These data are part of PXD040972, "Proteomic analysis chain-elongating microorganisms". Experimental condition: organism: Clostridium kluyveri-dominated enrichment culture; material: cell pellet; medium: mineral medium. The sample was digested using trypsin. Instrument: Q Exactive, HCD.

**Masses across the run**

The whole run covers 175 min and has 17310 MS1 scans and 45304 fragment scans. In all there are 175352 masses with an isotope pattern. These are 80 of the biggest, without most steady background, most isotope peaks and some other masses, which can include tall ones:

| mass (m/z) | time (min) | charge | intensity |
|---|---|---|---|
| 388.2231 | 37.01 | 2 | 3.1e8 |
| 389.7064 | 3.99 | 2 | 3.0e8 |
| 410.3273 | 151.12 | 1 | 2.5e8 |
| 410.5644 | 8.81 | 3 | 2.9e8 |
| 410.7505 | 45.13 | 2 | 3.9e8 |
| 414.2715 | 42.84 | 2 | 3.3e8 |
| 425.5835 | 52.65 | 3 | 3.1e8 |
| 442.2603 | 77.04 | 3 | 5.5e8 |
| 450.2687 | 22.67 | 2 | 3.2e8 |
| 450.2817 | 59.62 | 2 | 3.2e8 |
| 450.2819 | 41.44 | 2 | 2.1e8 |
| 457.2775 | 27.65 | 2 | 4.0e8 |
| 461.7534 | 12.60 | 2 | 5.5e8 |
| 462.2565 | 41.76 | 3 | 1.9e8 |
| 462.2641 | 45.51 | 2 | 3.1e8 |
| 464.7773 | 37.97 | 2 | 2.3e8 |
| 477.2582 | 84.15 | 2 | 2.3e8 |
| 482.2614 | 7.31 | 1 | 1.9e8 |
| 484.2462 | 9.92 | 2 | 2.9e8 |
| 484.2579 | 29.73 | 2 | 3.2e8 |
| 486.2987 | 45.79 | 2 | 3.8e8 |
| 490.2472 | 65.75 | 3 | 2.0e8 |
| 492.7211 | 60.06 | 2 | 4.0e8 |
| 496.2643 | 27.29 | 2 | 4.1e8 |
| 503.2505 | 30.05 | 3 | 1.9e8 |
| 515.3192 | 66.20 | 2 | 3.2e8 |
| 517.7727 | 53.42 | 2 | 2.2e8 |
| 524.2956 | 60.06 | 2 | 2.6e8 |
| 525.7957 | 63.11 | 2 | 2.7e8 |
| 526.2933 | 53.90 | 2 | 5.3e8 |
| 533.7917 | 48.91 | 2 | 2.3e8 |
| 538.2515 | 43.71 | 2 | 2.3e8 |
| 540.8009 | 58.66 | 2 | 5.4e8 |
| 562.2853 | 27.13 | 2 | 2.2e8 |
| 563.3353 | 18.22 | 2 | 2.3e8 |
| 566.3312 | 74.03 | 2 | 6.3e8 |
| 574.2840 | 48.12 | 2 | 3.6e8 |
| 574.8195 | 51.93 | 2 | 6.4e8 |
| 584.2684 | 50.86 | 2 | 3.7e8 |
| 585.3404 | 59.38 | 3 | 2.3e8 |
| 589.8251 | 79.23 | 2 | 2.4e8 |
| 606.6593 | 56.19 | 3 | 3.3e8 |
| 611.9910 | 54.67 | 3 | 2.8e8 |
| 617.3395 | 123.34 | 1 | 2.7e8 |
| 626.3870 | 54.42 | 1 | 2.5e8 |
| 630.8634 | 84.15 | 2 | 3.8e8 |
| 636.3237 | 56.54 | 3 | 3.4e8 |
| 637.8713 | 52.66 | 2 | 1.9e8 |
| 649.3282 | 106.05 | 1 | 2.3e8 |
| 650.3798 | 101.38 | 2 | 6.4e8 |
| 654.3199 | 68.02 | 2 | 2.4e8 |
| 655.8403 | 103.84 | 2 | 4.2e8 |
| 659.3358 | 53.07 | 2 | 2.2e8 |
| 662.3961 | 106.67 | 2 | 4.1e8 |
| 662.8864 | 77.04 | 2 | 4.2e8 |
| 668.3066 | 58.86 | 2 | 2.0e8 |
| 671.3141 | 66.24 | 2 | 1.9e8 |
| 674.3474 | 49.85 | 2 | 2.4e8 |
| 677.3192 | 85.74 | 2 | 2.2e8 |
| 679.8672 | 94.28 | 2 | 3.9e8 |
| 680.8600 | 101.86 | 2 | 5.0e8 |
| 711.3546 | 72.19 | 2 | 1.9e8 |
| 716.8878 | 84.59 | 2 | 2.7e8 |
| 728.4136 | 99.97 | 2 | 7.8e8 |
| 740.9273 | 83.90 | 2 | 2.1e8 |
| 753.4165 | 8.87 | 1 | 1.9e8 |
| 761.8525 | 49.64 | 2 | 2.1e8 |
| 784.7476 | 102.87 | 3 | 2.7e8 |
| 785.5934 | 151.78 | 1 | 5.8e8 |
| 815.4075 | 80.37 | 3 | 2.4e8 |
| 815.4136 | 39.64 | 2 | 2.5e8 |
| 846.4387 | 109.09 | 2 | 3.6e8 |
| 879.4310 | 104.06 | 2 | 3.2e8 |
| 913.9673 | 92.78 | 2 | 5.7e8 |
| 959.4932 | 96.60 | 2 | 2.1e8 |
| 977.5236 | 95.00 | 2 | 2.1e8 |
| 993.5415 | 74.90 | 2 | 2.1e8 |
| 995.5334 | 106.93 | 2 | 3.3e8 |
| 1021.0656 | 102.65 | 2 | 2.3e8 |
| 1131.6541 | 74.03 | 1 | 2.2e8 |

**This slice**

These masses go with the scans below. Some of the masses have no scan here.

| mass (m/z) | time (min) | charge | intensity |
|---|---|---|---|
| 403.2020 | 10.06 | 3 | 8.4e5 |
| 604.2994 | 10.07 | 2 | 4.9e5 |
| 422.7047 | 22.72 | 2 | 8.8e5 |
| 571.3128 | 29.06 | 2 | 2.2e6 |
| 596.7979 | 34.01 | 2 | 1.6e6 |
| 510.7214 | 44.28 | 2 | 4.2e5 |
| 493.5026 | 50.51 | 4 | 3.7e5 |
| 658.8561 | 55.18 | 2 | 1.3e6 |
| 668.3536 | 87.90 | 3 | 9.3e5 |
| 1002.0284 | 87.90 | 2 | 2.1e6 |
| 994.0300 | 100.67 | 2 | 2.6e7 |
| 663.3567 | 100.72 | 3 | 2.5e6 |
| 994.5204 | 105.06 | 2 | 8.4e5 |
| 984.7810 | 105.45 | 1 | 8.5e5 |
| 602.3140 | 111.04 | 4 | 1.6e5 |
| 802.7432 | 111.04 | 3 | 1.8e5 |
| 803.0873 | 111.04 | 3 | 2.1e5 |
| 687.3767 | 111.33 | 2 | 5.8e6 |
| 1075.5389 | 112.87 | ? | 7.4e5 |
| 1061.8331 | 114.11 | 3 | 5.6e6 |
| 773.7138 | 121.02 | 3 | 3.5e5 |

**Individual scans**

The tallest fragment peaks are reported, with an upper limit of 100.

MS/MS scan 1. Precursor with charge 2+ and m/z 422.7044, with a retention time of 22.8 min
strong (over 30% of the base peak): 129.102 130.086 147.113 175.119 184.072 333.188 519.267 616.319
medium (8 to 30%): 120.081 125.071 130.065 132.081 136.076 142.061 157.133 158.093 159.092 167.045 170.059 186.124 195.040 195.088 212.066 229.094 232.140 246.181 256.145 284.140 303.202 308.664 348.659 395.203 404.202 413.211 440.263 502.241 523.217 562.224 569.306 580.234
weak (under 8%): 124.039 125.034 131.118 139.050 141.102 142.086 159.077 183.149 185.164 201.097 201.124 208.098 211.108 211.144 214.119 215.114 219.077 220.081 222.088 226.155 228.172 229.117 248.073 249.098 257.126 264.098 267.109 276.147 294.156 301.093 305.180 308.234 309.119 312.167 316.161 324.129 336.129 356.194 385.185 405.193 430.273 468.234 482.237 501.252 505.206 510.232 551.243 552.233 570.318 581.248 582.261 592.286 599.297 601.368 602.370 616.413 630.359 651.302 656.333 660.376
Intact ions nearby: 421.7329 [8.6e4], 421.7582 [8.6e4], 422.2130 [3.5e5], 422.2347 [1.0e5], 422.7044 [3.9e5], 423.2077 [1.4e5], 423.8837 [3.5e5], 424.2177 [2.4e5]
Best hit: NNPWTGR
Estimated confidence: strong, 85%
Matched peaks:
ion	m/z
y1-NH3	158.093
W immonium	159.092
y1	175.119
a2	201.097
b2-NH3	212.066
y2-NH3	215.114
b2	229.094
y2	232.140
y5++	308.664
b3-NH3	309.119
y3-NH3	316.161
y3	333.188
internal-PWT	385.185
y4-H2O	501.252
y4-NH3	502.241
y4	519.267
y5-NH3	599.297
y5	616.319

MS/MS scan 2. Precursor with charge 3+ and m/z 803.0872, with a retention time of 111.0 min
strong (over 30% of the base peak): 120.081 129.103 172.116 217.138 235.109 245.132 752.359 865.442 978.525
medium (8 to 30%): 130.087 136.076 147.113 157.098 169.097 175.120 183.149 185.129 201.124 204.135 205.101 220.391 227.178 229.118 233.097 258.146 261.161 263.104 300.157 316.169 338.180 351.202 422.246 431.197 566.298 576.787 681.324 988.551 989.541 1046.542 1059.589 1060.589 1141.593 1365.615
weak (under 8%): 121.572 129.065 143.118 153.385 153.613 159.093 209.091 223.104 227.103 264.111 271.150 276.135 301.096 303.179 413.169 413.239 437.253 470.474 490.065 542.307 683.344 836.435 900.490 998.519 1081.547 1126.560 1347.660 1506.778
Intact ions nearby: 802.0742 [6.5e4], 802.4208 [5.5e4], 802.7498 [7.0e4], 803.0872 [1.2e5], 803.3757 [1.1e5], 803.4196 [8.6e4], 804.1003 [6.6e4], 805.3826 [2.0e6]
Best hit: MLADIVKEHDLYLIADEVYR via the M+1 peak
Estimated confidence: very strong, 99%
Matched peaks:
ion	m/z
Y immonium	136.076
y1	175.120
a2	217.138
b2	245.132
internal-LAD	300.157
b3	316.169
y2	338.180
internal-LADI	413.239
b4	431.197
y3	437.253
y4	566.298
b10++	576.787
y5	681.324
y6	752.359
y7	865.442
b8	900.490
y8	978.525
y18++	1081.547
y9	1141.593
y12	1506.778

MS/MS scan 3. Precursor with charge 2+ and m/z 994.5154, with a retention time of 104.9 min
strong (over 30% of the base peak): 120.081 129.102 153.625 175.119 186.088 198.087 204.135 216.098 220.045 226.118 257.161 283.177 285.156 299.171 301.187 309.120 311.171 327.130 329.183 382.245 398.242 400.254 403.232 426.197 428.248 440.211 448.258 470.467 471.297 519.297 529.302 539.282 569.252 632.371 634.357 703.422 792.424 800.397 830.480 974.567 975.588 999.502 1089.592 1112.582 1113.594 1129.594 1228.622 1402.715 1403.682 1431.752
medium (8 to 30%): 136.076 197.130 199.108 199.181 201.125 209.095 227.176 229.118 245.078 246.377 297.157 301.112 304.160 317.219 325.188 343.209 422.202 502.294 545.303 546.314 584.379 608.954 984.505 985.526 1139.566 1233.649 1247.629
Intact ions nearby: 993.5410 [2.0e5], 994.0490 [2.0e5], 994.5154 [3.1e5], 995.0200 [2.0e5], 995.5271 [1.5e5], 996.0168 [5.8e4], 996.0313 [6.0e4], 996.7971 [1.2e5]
Best hit: GGTIVEPTSGN(deam)TGIALAMIGK
Estimated confidence: very strong, 98%
Matched peaks:
ion	m/z
y1-H2O	129.102
b3-H2O	198.087
y2	204.135
b3	216.098
a4	301.187
b4-H2O	311.171
y3	317.219
b4	329.183
a5	400.254
b5	428.248
y4	448.258
y5	519.297
b6-H2O	539.282
y11++	545.303
y7	703.422
y10	974.567
parent-H2O++	985.526
y11	1089.592
y12-NH3	1129.594
y13	1233.649
y15	1431.752

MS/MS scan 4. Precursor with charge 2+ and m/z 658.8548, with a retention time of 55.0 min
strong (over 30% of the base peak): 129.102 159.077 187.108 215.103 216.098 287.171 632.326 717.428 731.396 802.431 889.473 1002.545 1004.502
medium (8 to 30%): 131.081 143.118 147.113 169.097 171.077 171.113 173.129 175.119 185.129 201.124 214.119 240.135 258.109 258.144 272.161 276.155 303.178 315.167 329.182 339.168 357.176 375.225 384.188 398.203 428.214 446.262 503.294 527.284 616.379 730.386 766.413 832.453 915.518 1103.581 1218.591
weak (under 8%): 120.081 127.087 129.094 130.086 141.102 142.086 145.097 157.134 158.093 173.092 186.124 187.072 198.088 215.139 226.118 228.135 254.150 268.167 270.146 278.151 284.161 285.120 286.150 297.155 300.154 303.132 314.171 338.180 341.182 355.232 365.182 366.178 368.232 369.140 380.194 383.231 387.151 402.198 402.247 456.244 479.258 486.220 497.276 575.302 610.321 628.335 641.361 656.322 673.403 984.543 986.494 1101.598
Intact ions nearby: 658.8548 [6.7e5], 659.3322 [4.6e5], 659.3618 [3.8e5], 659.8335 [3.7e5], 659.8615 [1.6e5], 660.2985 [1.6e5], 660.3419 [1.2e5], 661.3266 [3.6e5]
Best hit: TGGVSIAVGEAVEK
Estimated confidence: very strong, 99%
Matched peaks:
ion	m/z
y1-H2O	129.102
y1-NH3	130.086
a2	131.081
y1	147.113
b2	159.077
b3-H2O	198.088
internal-GGV	214.119
b3	216.098
internal-AVG	228.135
internal-SIA-H2O	254.150
internal-GEA	258.109
y2-H2O	258.144
internal-SIA	272.161
y2	276.155
a4	287.171
b4-H2O	297.155
internal-EAV	300.154
b4	315.167
internal-AVGE	357.176
y3	375.225
b5-H2O	384.188
b5	402.198
y4	446.262
b6-H2O	497.276
y5	575.302
y6	632.326
y7	731.396
y8	802.431
y9	915.518
y10-H2O	984.543
y10	1002.545
Probably mixed in: VDVDGDTLTVQR/2 at m/z 659.33, with y1 175.119, b2 215.103, y2 303.178, b3 314.171, y3 402.247, b5 486.220, y4 503.294, y5 616.379, y6 717.428, y7 832.453, y8 889.473, y9 1004.502, y11 1218.591

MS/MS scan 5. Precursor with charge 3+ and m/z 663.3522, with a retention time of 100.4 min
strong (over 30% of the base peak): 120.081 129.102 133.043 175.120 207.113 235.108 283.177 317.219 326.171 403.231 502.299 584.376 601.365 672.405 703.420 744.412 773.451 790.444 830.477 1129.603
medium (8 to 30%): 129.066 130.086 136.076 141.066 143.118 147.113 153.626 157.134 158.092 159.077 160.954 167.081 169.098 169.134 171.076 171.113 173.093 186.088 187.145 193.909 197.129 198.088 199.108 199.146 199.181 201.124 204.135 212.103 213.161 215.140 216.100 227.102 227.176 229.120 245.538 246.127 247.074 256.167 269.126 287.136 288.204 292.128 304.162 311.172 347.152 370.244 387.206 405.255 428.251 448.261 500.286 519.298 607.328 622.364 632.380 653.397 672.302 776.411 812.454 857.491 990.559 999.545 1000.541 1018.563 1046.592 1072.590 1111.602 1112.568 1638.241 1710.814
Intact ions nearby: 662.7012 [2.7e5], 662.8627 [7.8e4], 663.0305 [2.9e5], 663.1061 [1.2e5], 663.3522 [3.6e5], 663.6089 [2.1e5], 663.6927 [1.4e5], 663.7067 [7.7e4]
The same neutral mass as scan 3, in a different charge state, but 4 min earlier. Recurring here: that scan's b3, b5, y2, y3, y4, y5 and y7.
Best hit: GGTIVEPTSGN(deam)TGIALAMIGK
Estimated confidence: weak, 60%
Also possible: GGTIVEPTSGNTGIALAMIGK via the M+1 peak - very weak, 25%
The extra dalton could be deamidation or an isotope peak.
Matched peaks, assuming the first:
ion	m/z
y1-H2O	129.102
y1-NH3	130.086
y1	147.113
b3-H2O	198.088
y2	204.135
b3	216.100
b4-H2O	311.172
y3	317.219
b5	428.251
y4	448.261
y5	519.298
y6	632.380
y7	703.420
y11-NH3	1072.590
y12-NH3	1129.603

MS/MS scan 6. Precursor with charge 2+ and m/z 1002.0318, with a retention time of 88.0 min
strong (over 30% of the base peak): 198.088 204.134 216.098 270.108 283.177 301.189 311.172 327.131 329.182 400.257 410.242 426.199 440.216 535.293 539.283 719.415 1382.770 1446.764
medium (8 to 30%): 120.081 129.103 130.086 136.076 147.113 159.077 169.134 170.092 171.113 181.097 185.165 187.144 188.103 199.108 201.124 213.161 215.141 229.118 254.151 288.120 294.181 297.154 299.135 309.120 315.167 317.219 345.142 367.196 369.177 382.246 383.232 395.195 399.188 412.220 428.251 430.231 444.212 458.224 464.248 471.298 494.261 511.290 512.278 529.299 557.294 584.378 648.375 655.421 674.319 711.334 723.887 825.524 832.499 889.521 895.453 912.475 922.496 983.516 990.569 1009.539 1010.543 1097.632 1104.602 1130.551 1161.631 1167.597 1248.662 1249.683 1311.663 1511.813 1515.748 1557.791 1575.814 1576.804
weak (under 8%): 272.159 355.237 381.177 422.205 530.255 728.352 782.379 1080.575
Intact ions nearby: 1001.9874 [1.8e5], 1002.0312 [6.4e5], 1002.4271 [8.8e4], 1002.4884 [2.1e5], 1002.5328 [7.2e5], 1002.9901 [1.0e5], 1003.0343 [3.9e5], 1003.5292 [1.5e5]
Relative to scan 3, the neutral mass is about 15.03 Da heavier. Shared peaks include that scan's b3, b4, b5, y2 and y3. Shifted by that mass: scan 3's y11 to 1104.602, y13 to 1248.662, y15 to 1446.764.
Best hit: GGTIVEPTSGNTGIALAM(ox)IGK
Estimated confidence: very strong, 99%
Matched peaks:
ion	m/z
y1-H2O	129.103
y1-NH3	130.086
y1	147.113
a3	188.103
b3-H2O	198.088
y2	204.134
b3	216.098
internal-GTI-H2O	254.151
internal-GTI	272.159
a4	301.189
b4-H2O	311.172
y3	317.219
b4	329.182
internal-GIAL	355.237
a5	400.257
b5-H2O	410.242
b5	428.251
a6	529.299
y5	535.293
b6-H2O	539.283
b6	557.294
y6-CH4SO	584.378
y6	648.375
y7	719.415
y15++	723.887
y9-CH4SO	825.524
y8	832.499
y9	889.521
y10	990.569
y12-CH4SO	1097.632
y11	1104.602
y12	1161.631
y13	1248.662
y15-CH4SO	1382.770
y15	1446.764
y16-CH4SO	1511.813
y16-H2O	1557.791
y16	1575.814
y16 iso1	1576.804

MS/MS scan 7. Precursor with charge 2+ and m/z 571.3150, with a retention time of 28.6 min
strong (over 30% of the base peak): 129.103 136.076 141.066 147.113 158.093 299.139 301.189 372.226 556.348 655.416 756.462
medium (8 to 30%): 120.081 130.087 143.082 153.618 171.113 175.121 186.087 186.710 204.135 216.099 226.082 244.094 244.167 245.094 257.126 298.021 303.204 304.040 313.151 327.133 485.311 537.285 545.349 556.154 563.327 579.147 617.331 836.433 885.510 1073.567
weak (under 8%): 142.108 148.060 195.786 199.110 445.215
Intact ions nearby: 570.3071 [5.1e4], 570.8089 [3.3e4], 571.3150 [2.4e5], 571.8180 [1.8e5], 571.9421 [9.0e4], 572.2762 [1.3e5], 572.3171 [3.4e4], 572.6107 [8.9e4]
Best hit: no confident match

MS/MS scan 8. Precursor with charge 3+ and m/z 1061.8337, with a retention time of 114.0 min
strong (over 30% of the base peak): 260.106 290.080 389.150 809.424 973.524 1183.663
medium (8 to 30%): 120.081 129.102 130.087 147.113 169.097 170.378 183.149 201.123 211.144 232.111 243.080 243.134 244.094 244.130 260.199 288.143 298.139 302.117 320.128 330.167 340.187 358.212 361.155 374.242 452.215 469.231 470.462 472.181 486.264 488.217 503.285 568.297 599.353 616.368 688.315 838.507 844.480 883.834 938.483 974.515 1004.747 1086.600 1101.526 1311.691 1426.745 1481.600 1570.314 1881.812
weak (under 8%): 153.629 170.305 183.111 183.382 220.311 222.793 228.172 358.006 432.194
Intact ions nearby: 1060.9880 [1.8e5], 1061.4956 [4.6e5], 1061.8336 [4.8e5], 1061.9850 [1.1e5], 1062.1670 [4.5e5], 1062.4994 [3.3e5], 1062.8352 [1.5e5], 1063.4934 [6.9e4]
Best hit: VC(cam)EVTGEDKFSDNFQDQPIEEVIENIK via the M+1 peak
Estimated confidence: strong, 95%
Matched peaks:
ion	m/z
F immonium	120.081
y1-H2O	129.102
y1-NH3	130.087
y1	147.113
internal-VT-H2O	183.111
internal-PI-CO	183.149
internal-VT	201.123
internal-PI	211.144
a2	232.111
internal-IE	243.134
internal-QD	244.094
internal-DK	244.130
b2	260.106
y2	260.199
internal-C(cam)E	290.080
internal-EVT	330.167
internal-PIE	340.187
a3	361.155
y3	374.242
b3	389.150
internal-PIEE	469.231
y4-NH3	486.264
b4	488.217
y4	503.285
internal-PIEEV	568.297
y5	616.368
y7	844.480
y8	973.524
y9	1086.600
y10	1183.663
y12	1426.745

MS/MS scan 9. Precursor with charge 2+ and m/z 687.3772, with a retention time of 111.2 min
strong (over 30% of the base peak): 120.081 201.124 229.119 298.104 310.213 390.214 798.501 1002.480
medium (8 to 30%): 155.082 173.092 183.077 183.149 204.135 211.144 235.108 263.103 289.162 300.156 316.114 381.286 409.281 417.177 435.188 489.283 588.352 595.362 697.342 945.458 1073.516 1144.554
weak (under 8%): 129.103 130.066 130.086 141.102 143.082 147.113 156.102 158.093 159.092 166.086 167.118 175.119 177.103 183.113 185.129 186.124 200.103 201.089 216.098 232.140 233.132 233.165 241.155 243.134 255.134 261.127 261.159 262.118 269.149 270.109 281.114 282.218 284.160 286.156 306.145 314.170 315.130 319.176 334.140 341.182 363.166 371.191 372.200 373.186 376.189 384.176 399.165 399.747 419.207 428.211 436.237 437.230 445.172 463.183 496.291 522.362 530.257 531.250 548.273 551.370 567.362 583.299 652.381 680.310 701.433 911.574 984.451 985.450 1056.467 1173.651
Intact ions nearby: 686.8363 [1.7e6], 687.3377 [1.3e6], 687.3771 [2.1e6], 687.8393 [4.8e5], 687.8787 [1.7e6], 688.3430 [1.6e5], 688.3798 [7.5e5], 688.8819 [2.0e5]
Best hit: EADFIPIVVWGK
Estimated confidence: very strong, 99%
Matched peaks:
ion	m/z
F immonium	120.081
y1-H2O	129.103
y1-NH3	130.086
y1	147.113
W immonium	159.092
a2	173.092
b2-H2O	183.077
y2-H2O	186.124
b2	201.089
y2	204.135
b3-H2O	298.104
internal-PIV	310.213
b3	316.114
internal-ADF	334.140
y3-NH3	373.186
internal-DFI	376.189
y3	390.214
y7++	399.747
internal-PIVV	409.281
a4	435.188
b4-H2O	445.172
b4	463.183
y4	489.283
y5	588.352
internal-PIVVW	595.362
internal-PIVVWG	652.381
y6	701.433
y8	911.574
Probably mixed in: DIAAGFTNFFGGR/2 at m/z 686.84, with y1 175.119, b2 229.119, y2 232.140, y3 289.162, b3 300.156, b4 371.191, b5 428.211, y5 583.299, y6 697.342, y8 945.458, y9 1002.480, y10 1073.516, y11 1144.554

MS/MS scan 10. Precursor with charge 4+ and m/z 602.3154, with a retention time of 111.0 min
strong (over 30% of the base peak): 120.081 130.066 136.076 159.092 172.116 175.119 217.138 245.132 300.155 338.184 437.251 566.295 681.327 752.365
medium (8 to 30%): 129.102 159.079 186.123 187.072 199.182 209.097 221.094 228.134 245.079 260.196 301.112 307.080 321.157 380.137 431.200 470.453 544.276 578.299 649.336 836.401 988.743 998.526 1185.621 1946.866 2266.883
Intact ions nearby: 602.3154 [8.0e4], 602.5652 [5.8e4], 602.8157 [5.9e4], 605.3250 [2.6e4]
Best hit: MLADIVKEHDLYLIADEVYR
Estimated confidence: strong, 90%
Matched peaks:
ion	m/z
Y immonium	136.076
y1	175.119
internal-AD	187.072
a2	217.138
internal-DE	245.079
b2	245.132
internal-LAD	300.155
y2-NH3	321.157
y2	338.184
b4	431.200
y3	437.251
b5	544.276
y4	566.295
y5	681.327
y6	752.365

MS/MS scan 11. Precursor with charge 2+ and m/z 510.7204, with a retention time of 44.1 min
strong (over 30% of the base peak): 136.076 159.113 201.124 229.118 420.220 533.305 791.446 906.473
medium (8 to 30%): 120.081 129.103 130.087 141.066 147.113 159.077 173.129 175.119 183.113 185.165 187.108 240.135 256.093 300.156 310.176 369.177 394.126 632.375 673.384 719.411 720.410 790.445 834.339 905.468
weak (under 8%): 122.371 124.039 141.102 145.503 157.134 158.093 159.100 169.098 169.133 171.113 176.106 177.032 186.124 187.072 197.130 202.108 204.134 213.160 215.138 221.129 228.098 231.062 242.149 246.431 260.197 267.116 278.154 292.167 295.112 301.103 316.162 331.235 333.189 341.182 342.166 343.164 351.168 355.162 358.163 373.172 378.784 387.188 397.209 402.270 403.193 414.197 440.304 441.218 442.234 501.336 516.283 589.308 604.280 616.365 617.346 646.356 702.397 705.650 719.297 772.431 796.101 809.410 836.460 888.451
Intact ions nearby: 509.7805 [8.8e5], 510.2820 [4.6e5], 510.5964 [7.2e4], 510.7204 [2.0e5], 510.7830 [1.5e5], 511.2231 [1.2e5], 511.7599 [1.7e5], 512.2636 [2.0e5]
Best hit: SVDDYMYK
Estimated confidence: very strong, 99%
Matched peaks:
ion	m/z
y1-H2O	129.103
y1-NH3	130.087
Y immonium	136.076
y1	147.113
a2	159.113
b2-H2O	169.098
b2	187.108
y2-H2O	292.167
y2	310.176
internal-DDY	394.126
y3	441.218
y4	604.280
y5	719.297
y6	834.339

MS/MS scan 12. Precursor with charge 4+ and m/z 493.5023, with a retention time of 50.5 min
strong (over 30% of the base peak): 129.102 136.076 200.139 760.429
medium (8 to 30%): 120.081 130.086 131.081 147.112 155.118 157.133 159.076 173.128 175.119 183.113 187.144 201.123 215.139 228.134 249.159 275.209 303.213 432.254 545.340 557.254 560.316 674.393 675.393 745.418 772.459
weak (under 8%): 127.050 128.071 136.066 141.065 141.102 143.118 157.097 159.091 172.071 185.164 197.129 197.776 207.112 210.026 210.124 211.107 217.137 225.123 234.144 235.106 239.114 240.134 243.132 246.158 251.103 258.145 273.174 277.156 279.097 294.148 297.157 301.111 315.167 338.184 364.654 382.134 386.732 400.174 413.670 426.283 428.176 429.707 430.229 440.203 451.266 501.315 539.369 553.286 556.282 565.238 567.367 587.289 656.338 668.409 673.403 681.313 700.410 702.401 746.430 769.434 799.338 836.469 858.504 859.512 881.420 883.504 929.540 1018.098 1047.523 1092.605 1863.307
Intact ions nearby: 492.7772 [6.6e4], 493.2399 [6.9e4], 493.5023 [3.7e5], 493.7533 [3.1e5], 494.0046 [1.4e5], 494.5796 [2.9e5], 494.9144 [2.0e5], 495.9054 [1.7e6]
Best hit: DAKPNDTHYALAELEKR
Estimated confidence: very strong, 99%
Matched peaks:
ion	m/z
Y immonium	136.076
a2	159.076
y1	175.119
y4++	273.174
b3-H2O	297.157
y2	303.213
b3	315.167
internal-PNDT	428.176
y3	432.254
b8++	440.203
y4	545.340
b10++	557.254
internal-PNDTH	565.238
y6	745.418
y7	858.504
y8	929.540
y9	1092.605

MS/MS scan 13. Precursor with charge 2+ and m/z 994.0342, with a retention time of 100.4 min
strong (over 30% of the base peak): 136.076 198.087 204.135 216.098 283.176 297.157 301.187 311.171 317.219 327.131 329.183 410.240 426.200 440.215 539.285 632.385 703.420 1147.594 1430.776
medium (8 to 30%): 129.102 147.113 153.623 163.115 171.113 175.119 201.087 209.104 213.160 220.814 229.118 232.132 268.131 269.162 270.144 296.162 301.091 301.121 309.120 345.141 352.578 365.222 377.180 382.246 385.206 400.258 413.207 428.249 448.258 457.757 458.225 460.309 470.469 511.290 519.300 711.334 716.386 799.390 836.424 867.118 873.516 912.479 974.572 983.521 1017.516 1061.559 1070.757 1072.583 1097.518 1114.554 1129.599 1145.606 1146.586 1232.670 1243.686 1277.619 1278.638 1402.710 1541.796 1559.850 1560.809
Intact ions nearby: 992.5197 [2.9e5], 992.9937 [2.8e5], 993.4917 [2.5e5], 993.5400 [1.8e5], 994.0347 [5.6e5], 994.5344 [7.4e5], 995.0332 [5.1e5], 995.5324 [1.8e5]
Relative to scan 3, the neutral mass is about 0.96 Da lighter. Shared peaks include scan 3's b4, b5, y2, y3, y4, y5, y7 and y10. Shifted by that mass: scan 3's y13 to 1232.670, y15 to 1430.776.
Best hit: GGTIVEPTSGNTGIALAMIGK
Estimated confidence: very strong, 99%
Matched peaks:
ion	m/z
y1-H2O	129.102
y1	147.113
b3-H2O	198.087
y2	204.135
b3	216.098
a4	301.187
b4-H2O	311.171
y3	317.219
b4	329.183
a5	400.258
b5-H2O	410.240
b5	428.249
y4	448.258
y5	519.300
b6-H2O	539.285
y6	632.385
y7	703.420
y9	873.516
y10	974.572
b12-NH3	1097.518
b12	1114.554
y13	1232.670
y15	1430.776
y16-H2O	1541.796

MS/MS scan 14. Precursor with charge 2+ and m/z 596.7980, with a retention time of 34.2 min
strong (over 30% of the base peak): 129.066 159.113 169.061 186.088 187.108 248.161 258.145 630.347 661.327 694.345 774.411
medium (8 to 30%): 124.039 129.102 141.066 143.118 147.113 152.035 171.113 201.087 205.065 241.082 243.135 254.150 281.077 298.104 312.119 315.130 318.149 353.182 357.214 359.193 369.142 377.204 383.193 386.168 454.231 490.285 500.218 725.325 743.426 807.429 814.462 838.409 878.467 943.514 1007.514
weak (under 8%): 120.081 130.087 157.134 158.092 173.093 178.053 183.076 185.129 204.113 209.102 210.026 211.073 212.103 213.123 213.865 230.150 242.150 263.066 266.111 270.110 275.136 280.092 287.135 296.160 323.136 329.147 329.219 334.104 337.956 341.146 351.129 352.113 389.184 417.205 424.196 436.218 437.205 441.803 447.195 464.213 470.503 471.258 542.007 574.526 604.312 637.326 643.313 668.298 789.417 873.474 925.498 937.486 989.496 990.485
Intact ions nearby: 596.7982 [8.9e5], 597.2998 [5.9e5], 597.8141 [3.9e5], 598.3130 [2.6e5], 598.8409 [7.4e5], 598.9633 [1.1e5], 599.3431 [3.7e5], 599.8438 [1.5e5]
Best hit: GQEALGM(ox)IETK
Estimated confidence: very strong, 99%
Matched peaks:
ion	m/z
y1-H2O	129.102
y1-NH3	130.087
y1	147.113
a2	158.092
b2-NH3	169.061
b2	186.088
y2-H2O	230.150
internal-ALG	242.150
y2	248.161
a3	287.135
b3-NH3	298.104
b3	315.130
internal-LGM(ox)	318.149
internal-QEA	329.147
y3-H2O	359.193
b4-NH3	369.142
y3	377.204
b4	386.168
internal-ALGM(ox)	389.184
internal-GM(ox)IE	447.195
y4	490.285
y6-CH4SO	630.347
y5	637.326
y6	694.345
y7-CH4SO	743.426
y7-H2O	789.417
y7	807.429
y8	878.467
y9-CH4SO	943.514
y9-H2O	989.496
y9-NH3	990.485
y9	1007.514

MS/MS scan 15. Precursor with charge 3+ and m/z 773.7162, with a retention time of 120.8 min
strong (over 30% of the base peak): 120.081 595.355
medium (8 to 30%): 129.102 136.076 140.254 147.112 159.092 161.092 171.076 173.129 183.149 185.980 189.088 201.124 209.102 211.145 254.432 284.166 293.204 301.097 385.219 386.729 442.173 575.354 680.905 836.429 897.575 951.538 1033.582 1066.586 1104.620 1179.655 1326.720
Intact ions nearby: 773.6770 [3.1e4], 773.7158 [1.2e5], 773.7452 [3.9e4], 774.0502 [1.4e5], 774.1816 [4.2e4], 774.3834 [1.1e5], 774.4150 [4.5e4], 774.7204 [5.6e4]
Best hit: TSLSSGDMDVFLDGWLPLTHK
Estimated confidence: strong, 90%
Matched peaks:
ion	m/z
F immonium	120.081
y1-H2O	129.102
y1	147.112
W immonium	159.092
a2	161.092
b2-H2O	171.076
internal-SL-CO	173.129
internal-LP-CO	183.149
b2	189.088
internal-SL	201.124
internal-LP	211.145
y3	385.219
y5	595.355
y14++	836.429
y8	951.538
y10	1179.655
y11	1326.720

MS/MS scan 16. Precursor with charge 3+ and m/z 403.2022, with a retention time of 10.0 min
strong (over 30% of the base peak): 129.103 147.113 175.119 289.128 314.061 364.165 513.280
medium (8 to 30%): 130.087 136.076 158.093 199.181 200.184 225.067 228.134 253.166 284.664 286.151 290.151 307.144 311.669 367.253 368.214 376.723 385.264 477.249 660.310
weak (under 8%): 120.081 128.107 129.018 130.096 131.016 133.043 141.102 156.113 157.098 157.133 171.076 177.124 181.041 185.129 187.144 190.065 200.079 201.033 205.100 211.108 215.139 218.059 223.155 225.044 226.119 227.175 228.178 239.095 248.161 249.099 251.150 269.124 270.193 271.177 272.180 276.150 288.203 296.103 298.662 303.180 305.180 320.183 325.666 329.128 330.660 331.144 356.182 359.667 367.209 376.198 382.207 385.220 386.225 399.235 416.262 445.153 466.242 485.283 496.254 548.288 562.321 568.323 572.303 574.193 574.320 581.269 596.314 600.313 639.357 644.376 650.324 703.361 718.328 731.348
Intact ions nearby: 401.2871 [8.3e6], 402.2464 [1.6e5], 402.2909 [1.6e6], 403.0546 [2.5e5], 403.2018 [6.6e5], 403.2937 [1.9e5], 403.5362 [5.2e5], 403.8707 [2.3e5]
Best hit: LRENM(ox)AIGC(cam)K
Estimated confidence: very strong, 99%
Matched peaks:
ion	m/z
y1-H2O	129.103
y1-NH3	130.087
C(cam) immonium	133.043
y1	147.113
b2-NH3	253.166
b2	270.193
y2	307.144
b5++	330.660
internal-IGC(cam)	331.144
y3	364.165
b3-NH3	382.207
b3	399.235
y4	477.249
a4	485.283
b4-NH3	496.254
b4	513.280
y5	548.288
b5-CH4SO	596.314
b5	660.310
a6	703.361
b6	731.348

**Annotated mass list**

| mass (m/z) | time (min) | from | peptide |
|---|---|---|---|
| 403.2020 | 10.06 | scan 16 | LRENM(ox)AIGC(cam)K |
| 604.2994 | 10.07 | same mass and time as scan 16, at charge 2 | LRENM(ox)AIGC(cam)K |
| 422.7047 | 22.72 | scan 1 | NNPWTGR |
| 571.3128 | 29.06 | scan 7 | no label |
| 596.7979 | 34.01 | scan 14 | GQEALGM(ox)IETK |
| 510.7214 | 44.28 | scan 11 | SVDDYMYK |
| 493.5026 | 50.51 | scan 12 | DAKPNDTHYALAELEKR |
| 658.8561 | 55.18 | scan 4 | TGGVSIAVGEAVEK |
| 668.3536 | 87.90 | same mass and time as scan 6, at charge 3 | GGTIVEPTSGNTGIALAM(ox)IGK |
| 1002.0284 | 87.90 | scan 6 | GGTIVEPTSGNTGIALAM(ox)IGK |
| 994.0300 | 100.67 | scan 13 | GGTIVEPTSGNTGIALAMIGK |
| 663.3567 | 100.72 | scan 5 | GGTIVEPTSGN(deam)TGIALAMIGK (uncertain) |
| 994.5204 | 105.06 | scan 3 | GGTIVEPTSGN(deam)TGIALAMIGK |
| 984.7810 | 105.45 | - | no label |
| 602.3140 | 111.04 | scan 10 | MLADIVKEHDLYLIADEVYR |
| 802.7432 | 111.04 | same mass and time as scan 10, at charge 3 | MLADIVKEHDLYLIADEVYR |
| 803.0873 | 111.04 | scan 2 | MLADIVKEHDLYLIADEVYR via the M+1 peak |
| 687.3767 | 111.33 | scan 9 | EADFIPIVVWGK |
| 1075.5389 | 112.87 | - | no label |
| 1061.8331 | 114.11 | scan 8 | VC(cam)EVTGEDKFSDNFQDQPIEEVIENIK via the M+1 peak |
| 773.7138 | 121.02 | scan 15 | TSLSSGDMDVFLDGWLPLTHK |